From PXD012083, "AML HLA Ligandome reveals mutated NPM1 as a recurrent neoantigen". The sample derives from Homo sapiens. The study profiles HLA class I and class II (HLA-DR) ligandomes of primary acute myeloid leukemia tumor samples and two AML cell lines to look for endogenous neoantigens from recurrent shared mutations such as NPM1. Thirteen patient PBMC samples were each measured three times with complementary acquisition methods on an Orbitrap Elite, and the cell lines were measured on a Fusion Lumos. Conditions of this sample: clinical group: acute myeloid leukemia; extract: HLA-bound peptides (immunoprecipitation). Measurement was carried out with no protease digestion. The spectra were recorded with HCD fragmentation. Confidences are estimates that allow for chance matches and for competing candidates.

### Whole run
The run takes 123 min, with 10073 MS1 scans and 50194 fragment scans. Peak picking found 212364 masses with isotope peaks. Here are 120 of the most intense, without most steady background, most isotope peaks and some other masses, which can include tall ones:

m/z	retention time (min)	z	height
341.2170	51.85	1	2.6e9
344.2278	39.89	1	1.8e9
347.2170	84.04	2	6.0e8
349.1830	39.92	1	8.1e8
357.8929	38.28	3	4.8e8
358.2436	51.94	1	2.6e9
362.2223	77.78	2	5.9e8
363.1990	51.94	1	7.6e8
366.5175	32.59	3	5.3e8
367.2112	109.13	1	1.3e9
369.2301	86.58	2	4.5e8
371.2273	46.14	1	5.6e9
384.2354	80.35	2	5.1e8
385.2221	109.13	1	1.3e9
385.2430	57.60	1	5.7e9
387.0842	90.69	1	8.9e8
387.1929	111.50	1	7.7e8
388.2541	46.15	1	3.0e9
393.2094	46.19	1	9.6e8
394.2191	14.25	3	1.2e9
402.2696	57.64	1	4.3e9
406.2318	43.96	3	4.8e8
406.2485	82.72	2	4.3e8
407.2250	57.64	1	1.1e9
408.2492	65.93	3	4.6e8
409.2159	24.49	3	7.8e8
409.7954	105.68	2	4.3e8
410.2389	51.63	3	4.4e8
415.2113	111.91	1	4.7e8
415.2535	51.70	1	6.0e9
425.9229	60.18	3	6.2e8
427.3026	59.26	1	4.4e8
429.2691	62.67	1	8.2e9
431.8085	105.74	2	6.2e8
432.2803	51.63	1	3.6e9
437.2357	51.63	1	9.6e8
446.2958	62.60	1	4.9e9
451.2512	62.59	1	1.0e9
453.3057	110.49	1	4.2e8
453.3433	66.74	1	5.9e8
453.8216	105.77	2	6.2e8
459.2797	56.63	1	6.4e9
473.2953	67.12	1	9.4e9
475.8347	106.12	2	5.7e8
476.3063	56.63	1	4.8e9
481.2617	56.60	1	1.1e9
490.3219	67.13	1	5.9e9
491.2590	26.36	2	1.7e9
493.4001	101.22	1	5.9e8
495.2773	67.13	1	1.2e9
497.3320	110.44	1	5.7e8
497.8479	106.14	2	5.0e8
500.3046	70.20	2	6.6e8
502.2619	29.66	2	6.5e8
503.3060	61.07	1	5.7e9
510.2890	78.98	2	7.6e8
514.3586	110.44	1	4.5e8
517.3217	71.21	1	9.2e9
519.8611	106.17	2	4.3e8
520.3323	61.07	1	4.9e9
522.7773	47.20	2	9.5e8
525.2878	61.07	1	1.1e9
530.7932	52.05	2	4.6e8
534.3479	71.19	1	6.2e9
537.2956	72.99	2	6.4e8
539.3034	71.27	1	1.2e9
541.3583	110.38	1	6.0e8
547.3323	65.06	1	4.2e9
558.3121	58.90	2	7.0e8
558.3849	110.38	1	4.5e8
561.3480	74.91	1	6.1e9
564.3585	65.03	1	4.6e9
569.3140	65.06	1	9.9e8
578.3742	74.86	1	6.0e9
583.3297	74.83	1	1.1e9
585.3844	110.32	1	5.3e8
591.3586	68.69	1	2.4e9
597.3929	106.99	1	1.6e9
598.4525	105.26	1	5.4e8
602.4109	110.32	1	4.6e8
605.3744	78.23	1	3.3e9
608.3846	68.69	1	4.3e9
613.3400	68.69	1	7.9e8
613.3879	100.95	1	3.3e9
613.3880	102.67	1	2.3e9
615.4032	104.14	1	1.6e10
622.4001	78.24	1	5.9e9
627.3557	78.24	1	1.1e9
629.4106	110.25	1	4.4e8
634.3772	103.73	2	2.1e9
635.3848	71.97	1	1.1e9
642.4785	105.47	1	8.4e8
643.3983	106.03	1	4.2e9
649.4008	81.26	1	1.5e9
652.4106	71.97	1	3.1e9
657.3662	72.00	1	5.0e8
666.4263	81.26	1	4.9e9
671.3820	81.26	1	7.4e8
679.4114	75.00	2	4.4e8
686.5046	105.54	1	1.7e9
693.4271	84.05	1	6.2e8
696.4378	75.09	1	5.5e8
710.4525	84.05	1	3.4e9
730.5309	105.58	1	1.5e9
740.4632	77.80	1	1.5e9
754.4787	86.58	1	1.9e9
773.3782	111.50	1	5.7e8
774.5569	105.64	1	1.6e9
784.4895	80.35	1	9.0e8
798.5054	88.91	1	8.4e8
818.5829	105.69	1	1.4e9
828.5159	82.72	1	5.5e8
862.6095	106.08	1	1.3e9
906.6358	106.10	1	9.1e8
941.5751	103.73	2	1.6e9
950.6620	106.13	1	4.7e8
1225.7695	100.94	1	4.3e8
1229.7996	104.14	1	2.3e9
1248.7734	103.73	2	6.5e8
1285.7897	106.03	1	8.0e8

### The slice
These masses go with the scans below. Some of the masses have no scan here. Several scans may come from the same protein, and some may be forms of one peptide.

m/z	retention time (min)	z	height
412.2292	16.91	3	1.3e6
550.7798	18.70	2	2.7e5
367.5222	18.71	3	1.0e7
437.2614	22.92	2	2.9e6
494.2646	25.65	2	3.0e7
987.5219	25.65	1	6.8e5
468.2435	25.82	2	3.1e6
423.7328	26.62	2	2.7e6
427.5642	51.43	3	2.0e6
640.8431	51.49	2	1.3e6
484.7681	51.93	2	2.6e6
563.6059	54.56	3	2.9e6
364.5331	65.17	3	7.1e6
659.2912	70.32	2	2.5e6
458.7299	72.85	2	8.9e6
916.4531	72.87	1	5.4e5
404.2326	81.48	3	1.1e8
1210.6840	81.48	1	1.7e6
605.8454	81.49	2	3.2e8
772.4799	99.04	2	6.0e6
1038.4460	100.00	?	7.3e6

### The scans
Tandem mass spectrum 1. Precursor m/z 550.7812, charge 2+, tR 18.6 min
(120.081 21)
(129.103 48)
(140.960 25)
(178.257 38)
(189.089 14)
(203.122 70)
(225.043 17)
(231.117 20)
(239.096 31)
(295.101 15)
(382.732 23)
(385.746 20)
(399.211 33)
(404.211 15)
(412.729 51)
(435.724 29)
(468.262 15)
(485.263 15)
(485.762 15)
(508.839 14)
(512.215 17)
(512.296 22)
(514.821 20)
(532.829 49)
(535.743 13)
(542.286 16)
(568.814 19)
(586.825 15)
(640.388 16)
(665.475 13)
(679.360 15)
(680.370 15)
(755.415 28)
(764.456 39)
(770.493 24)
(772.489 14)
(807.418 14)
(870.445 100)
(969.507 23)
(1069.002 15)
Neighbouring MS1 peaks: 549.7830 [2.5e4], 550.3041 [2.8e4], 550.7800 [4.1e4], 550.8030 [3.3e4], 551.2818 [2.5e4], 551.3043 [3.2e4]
Possible peptides:
* MVDDKIHSR, 0.99
Source protein: DNA-directed RNA polymerase II subunit RPB2 (POLR2B, P30876)
Peak identities:
a2	203.122
b2	231.117
y3	399.211
y7++	435.724
y8++	485.263
y8++ iso1	485.762
y4	512.296
y5	640.388
y6	755.415
y7	870.445
y8	969.507

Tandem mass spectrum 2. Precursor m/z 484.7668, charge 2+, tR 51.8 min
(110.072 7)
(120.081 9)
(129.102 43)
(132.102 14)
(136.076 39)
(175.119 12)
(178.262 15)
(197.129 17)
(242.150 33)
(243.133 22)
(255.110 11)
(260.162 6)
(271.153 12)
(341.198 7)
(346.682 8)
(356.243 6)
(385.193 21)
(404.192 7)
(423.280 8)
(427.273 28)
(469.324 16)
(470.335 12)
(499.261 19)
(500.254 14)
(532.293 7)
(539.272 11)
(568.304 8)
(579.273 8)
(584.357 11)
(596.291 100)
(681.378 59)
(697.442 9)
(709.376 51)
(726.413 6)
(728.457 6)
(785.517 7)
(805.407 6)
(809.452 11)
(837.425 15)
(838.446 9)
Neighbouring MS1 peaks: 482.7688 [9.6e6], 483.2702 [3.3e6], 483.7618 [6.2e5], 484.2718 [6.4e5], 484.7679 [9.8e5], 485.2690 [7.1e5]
Possible peptides:
* NRNPGGLQI, 0.95
Source protein: E3 ubiquitin-protein ligase MIB1 (MIB1, Q86YT6)
Peak identities:
y1	132.102
y2-H2O	242.150
y2-NH3	243.133
y2	260.162
b2	271.153
b7-NH3++	346.682
b3	385.193
b5	539.272
b6-NH3	579.273
b6	596.291
a7	681.378
b7	709.376
b8	837.425

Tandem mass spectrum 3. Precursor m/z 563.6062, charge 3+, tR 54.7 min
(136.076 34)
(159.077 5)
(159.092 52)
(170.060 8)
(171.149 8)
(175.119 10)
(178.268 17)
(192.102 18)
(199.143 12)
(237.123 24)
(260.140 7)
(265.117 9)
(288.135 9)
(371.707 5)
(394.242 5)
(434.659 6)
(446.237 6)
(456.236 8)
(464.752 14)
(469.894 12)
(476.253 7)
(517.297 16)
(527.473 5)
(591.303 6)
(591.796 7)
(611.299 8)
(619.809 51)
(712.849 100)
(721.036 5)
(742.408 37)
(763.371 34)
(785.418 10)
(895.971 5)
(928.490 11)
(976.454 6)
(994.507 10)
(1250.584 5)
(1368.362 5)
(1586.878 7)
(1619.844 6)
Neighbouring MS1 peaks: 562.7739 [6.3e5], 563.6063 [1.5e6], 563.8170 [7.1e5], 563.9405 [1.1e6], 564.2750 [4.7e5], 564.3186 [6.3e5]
Possible peptides:
* YTWGTEEFERSKR, 0.99
Source protein: Cytochrome b-c1 complex subunit 8 (UQCRQ, O14949)
Peak identities:
immonium Y	136.076
internal-GT	159.077
immonium W	159.092
y1	175.119
a2	237.123
internal-TW-CO	260.140
b2	265.117
internal-TW	288.135
y7++	476.253
y9++	591.303
y10-NH3++	611.299
y10++	619.809
y11++	712.849
y12++	763.371

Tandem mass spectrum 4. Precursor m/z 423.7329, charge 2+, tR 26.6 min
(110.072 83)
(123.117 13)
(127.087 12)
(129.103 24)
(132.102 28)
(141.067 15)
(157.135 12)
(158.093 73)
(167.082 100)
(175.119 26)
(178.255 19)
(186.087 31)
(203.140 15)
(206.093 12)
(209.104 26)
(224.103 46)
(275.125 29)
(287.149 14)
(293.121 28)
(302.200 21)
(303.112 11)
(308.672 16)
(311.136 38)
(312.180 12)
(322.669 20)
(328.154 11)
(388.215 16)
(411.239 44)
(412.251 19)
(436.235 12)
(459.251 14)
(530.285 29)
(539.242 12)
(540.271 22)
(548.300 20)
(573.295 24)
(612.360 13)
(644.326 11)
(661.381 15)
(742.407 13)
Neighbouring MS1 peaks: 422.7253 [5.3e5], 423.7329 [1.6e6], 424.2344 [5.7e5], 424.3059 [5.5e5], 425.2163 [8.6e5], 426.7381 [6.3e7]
Possible peptides:
* NALHHAAL, 0.99
Source protein: E3 ubiquitin-protein ligase MIB1 (MIB1, Q86YT6)
Peak identities:
immonium H	110.072
y1	132.102
a2	158.093
b2	186.087
y2	203.140
b5++	287.149
b6++	322.669
internal-LHH	388.215
y4	411.239
b4	436.235
internal-ALHH	459.251
y5	548.300
b5	573.295
b6	644.326
y6	661.381

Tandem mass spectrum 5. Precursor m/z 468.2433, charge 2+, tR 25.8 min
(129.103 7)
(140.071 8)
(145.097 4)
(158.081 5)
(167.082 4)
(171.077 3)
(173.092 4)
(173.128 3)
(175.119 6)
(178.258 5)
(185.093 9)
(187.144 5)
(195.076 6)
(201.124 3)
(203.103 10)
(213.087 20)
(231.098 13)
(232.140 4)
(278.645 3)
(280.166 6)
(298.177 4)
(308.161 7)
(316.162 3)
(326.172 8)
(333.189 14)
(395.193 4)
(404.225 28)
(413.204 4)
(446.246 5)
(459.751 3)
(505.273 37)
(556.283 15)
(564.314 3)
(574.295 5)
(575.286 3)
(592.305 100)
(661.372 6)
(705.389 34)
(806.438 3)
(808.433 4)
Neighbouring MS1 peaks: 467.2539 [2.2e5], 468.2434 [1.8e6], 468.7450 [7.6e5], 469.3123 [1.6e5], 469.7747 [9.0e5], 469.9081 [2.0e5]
Possible peptides:
* ETISTATGR, 0.99
Source protein: Delta(14)-sterol reductase TM7SF2 (TM7SF2, O76062)
Peak identities:
internal-TA-CO	145.097
internal-TA	173.092
internal-IS-CO	173.128
y1	175.119
internal-IS	201.124
a2	203.103
b2-H2O	213.087
b2	231.098
y2	232.140
y3-NH3	316.162
b3-H2O	326.172
y3	333.189
y4	404.225
b4-H2O	413.204
y5	505.273
y6-H2O	574.295
y6	592.305
y7	705.389
y8	806.438

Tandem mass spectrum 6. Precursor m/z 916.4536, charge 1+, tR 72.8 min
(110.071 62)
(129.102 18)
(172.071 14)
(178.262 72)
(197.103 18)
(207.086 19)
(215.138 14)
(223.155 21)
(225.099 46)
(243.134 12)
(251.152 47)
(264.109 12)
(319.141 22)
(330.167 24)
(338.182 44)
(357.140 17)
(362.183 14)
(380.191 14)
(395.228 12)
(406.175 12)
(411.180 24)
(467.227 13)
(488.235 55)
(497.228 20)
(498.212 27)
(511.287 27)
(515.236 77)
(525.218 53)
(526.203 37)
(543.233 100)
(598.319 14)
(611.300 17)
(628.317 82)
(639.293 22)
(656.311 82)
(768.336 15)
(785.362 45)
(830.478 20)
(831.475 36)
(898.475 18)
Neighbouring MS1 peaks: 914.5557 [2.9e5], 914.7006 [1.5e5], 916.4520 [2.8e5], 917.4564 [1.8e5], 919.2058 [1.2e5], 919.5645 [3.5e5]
Possible peptides:
* NGFSHLEL, 0.99
Source protein: Agrin (AGRN, O00468)
Peak identities:
immonium H	110.071
b2	172.071
y2-H2O	243.134
b3	319.141
internal-SHL	338.182
internal-HLE-H2O	362.183
internal-HLE	380.191
b4	406.175
internal-SHLE	467.227
y4	511.287
a5	515.236
b5-H2O	525.218
b5-NH3	526.203
b5	543.233
y5	598.319
a6	628.317
b6-NH3	639.293
b6	656.311
b7-NH3	768.336
b7	785.362

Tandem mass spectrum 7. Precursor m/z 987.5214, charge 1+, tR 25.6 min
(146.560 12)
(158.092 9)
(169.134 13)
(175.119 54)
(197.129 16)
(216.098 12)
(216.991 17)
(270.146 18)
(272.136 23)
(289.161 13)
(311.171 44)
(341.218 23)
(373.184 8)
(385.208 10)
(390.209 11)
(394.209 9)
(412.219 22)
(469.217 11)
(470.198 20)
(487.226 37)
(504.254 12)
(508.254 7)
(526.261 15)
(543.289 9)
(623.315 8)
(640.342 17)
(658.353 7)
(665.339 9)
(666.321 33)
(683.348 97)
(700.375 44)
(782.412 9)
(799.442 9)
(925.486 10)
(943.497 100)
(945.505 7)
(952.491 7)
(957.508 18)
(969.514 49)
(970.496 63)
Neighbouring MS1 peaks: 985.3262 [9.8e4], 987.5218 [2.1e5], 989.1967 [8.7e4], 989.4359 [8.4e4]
Possible peptides:
* STVPVNTNR, 0.99
Source protein: Agrin (AGRN, O00468)
Peak identities:
internal-VP-CO	169.134
y1	175.119
internal-VP	197.129
internal-NT	216.098
y2	289.161
internal-PVN	311.171
b4	385.208
y3	390.209
internal-PVNT	412.219
y4-NH3	487.226
y4	504.254
internal-PVNTN	526.261
y6-NH3	683.348
y6	700.375
y7-NH3	782.412
y7	799.442
prec-H2O	969.514
prec-NH3	970.496

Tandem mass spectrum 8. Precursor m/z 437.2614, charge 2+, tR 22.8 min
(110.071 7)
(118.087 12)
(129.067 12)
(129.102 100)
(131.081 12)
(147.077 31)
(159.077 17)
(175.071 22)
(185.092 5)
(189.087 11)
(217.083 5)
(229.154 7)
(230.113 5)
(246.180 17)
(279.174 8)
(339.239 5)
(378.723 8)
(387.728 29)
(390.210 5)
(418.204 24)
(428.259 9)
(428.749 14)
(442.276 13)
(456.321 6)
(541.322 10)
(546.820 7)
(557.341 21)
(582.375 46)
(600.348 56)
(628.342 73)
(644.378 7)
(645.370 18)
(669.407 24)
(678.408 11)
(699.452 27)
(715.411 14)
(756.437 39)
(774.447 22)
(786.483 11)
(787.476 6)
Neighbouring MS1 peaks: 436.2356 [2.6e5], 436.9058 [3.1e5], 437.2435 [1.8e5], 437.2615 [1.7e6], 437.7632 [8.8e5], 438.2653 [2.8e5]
Possible peptides:
* SSSRPLKV, 0.99
Source protein: Zinc finger protein 687 (ZNF687, Q8N1G0)
Peak identities:
y1	118.087
a2	147.077
b2	175.071
y2-NH3	229.154
y2	246.180
internal-PLK	339.239
b7++	378.723
a4	390.210
b4	418.204
prec-H2O++	428.259
prec-NH3++	428.749
y4	456.321
a6	600.348
b6	628.342
y6	699.452
b7	756.437
y7	786.483

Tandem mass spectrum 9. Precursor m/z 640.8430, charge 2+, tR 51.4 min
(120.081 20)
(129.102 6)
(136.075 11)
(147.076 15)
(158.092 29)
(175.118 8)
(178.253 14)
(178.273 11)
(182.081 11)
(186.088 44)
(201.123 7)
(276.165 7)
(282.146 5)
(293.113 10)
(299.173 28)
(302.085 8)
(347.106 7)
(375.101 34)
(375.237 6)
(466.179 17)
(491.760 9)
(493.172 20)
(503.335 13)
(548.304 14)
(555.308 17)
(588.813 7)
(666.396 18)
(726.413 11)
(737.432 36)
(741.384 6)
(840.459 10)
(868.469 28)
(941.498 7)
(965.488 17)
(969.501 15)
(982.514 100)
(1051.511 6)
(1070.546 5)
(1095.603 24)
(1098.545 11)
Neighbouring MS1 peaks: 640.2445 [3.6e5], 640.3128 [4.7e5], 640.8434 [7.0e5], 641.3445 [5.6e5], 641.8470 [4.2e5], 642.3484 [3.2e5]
Possible peptides:
* NAINMAYKVTR, 0.99
Source protein: P2Y purinoceptor 2 (P2RY2, P41231)
Peak identities:
immonium Y	136.075
a2	158.092
y1	175.118
b2	186.088
internal-VT	201.123
y2	276.165
b3-NH3	282.146
b3	299.173
y3	375.237
y8++	491.760
y4	503.335
y9++	548.304
y5	666.396
y6	737.432
y7	868.469
y8-NH3	965.488
y8	982.514
y9	1095.603

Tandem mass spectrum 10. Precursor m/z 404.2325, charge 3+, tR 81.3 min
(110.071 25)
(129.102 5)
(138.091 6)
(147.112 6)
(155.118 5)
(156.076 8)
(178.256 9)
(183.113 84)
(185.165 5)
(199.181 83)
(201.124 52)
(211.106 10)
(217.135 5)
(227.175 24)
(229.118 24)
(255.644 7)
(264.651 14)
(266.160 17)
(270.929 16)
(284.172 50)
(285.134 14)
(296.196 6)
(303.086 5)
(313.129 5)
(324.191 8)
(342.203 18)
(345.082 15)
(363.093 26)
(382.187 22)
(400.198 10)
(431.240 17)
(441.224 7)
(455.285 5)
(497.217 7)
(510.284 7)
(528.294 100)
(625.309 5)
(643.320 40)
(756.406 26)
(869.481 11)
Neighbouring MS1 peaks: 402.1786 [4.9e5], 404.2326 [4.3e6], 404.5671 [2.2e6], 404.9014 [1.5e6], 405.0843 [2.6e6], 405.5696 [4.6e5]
Possible peptides:
* EVILIDPFHK, 0.99
Source protein: Large ribosomal subunit protein eL15 (RPL15, P61313)
Peak identities:
immonium H	110.071
y1-H2O	129.102
y1	147.112
internal-IL-CO	199.181
a2	201.124
b2-H2O	211.106
internal-IL	227.175
b2	229.118
y4++	264.651
y2-H2O	266.160
y2	284.172
internal-FH	285.134
b3-H2O	324.191
b3	342.203
internal-PFH	382.187
y3	431.240
b4	455.285
internal-DPFH	497.217
y4-H2O	510.284
y4	528.294
y5-H2O	625.309
y5	643.320
y6	756.406
y7	869.481

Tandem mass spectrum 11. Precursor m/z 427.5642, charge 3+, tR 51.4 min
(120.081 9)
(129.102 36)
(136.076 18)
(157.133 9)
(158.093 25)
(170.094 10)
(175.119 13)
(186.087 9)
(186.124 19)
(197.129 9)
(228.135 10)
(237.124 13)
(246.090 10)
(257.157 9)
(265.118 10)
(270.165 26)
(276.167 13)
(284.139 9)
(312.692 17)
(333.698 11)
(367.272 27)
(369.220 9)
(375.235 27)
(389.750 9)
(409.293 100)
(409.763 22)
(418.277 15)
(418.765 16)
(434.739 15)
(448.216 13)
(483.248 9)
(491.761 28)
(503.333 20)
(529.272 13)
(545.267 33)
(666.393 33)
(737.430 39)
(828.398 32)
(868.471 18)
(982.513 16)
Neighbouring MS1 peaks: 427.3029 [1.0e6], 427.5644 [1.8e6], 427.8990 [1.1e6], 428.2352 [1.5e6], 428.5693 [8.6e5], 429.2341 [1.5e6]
The same neutral mass as scan 9, in a different charge state and at about the same time. Recurring here: that scan's y2, y3, y4, y5, y6, y7, y8 and y8++.
Possible peptides:
* NAINMAYKVTR, 0.99
Source protein: P2Y purinoceptor 2 (P2RY2, P41231)
Peak identities:
immonium Y	136.076
a2	158.093
y1	175.119
b2	186.087
internal-IN	228.135
internal-NM	246.090
y2	276.167
y5++	333.698
y6++	369.220
y3	375.235
y7++	434.739
y8-NH3++	483.248
y8++	491.761
y4	503.333
y5	666.393
y6	737.430
y7	868.471
y8	982.513

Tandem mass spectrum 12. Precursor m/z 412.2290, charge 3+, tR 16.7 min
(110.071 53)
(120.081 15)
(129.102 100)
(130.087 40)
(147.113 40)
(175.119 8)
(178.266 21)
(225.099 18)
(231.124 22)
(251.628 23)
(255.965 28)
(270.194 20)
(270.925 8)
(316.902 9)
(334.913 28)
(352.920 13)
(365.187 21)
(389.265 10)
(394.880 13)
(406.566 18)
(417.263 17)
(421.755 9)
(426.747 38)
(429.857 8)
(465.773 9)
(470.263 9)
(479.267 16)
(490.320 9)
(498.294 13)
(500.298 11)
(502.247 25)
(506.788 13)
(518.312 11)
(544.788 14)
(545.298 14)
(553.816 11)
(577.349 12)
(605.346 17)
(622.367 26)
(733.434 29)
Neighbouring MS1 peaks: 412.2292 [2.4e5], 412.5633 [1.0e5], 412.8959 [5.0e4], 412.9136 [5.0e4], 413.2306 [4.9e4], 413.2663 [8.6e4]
Possible peptides:
* RLFTSKHSMK, 0.99
Source protein: Zinc finger protein ZXDC (ZXDC, Q2QGD7)
Peak identities:
immonium H	110.071
immonium F	120.081
y1-H2O	129.102
y1-NH3	130.087
y1	147.113
internal-HS	225.099
y4++	251.628
b2	270.194
y3	365.187
a3	389.265
b3	417.263
b7-H2O++	426.747
b8-H2O++	470.263
b8++	479.267
b4-H2O	500.298
y4	502.247
b4	518.312
b9++	544.788
a5	577.349
b5	605.346
b6	733.434

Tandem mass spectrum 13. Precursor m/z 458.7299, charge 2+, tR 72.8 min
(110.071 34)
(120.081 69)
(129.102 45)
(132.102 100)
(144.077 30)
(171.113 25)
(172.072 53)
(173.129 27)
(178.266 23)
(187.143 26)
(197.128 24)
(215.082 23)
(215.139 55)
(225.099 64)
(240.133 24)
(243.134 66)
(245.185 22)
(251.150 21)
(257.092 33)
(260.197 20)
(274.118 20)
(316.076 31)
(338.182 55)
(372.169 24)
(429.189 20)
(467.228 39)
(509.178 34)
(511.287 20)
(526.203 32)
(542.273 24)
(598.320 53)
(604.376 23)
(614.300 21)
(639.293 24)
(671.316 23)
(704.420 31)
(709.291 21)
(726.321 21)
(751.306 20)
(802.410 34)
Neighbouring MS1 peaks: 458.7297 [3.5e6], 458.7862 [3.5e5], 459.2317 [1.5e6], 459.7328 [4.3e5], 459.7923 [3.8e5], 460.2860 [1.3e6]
The same neutral mass as scan 6, at another charge and at about the same time. Recurring here: scan 6's b2, y4 and y5.
Possible peptides:
* NGFSHLEL, 0.99
Source protein: Agrin (AGRN, O00468)
Peak identities:
immonium H	110.071
immonium F	120.081
y1	132.102
a2	144.077
b2	172.072
y2-H2O	243.134
internal-SHL	338.182
internal-FSH	372.169
internal-GFSH	429.189
internal-SHLE	467.228
y4	511.287
b5-NH3	526.203
y5	598.320
b6-NH3	639.293
y7	802.410

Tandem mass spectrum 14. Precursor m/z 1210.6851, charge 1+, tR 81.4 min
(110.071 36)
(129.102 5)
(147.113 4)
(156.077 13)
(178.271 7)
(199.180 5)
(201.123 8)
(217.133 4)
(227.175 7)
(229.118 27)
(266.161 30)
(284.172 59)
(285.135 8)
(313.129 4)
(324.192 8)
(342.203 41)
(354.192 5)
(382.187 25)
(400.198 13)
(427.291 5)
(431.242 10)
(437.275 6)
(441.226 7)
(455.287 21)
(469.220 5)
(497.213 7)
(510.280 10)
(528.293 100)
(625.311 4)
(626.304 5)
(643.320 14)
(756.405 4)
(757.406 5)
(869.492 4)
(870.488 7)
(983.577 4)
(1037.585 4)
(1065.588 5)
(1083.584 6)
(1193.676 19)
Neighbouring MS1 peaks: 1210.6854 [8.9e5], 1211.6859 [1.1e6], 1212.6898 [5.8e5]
Same neutral mass as scan 10, in a different charge state and at about the same time. Recurring here: scan 10's b4, y1, y2, y3, y4, y5, y6 and y7.
Possible peptides:
* EVILIDPFHK, 0.99
Source protein: Large ribosomal subunit protein eL15 (RPL15, P61313)
Peak identities:
immonium H	110.071
y1-H2O	129.102
y1	147.113
internal-IL-CO	199.180
a2	201.123
internal-IL	227.175
b2	229.118
y2-H2O	266.161
y2	284.172
internal-FH	285.135
b3	342.203
internal-PFH	382.187
a4	427.291
y3	431.242
b4	455.287
internal-DPFH	497.213
y4-H2O	510.280
y4	528.293
y5-H2O	625.311
y5	643.320
y6	756.405
y7	869.492

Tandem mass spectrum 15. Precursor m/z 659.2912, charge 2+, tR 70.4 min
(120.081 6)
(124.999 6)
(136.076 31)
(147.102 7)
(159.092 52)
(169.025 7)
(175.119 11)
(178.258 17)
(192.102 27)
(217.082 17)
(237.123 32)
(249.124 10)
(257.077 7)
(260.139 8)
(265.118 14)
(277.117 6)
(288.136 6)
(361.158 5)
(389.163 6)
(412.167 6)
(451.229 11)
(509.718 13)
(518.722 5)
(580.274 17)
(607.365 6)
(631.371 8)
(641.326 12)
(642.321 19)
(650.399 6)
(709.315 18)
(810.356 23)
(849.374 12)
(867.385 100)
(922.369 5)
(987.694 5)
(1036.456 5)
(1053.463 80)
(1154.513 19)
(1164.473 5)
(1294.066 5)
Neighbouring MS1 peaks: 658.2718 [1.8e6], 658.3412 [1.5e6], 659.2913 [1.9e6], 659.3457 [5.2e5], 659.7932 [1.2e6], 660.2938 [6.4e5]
Possible peptides:
* YTWGTEEFER, 0.99
Source protein: Cytochrome b-c1 complex subunit 8 (UQCRQ, O14949)
Peak identities:
immonium F	120.081
immonium Y	136.076
immonium W	159.092
y1	175.119
a2	237.123
internal-EF-CO	249.124
internal-TW-CO	260.139
b2	265.118
internal-EF	277.117
internal-TW	288.136
y3	451.229
y8-NH3++	518.722
y4	580.274
y5	709.315
y6	810.356
y7-H2O	849.374
y7	867.385
y8	1053.463
y9	1154.513

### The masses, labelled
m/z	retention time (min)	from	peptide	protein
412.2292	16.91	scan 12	RLFTSKHSMK	ZXDC
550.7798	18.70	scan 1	MVDDKIHSR	POLR2B
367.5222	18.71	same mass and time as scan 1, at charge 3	MVDDKIHSR	POLR2B
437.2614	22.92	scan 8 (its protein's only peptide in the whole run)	SSSRPLKV	ZNF687 (rests on one peptide)
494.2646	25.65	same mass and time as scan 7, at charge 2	STVPVNTNR	AGRN
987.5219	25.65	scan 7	STVPVNTNR	AGRN
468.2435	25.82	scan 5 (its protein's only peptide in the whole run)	ETISTATGR	TM7SF2 (rests on one peptide)
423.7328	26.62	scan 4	NALHHAAL	MIB1
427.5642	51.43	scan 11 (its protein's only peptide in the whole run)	NAINMAYKVTR	P2RY2 (rests on one peptide)
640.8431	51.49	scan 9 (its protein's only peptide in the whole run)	NAINMAYKVTR	P2RY2 (rests on one peptide)
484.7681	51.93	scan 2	NRNPGGLQI	MIB1
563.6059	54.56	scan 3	YTWGTEEFERSKR	UQCRQ
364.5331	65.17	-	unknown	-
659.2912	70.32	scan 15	YTWGTEEFER	UQCRQ
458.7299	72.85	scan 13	NGFSHLEL	AGRN
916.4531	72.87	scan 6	NGFSHLEL	AGRN
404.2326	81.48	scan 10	EVILIDPFHK	RPL15
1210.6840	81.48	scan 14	EVILIDPFHK	RPL15
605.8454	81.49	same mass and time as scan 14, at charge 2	EVILIDPFHK	RPL15
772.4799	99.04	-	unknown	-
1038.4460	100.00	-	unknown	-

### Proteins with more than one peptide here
- Scans 2 and 4: 2 peptides of E3 ubiquitin-protein ligase MIB1 (MIB1, Q86YT6). These scans cover residues 240-248 and 598-605 of its 1006 residues.
- Scans 3 and 15: 2 peptides of Cytochrome b-c1 complex subunit 8 (UQCRQ, O14949). These scans cover residues 60-72 of its 82 residues.
- Scans 6, 7 and 13: 2 peptides of Agrin (AGRN, O00468). These scans cover residues 1641-1648 and 1966-1974 of its 2068 residues.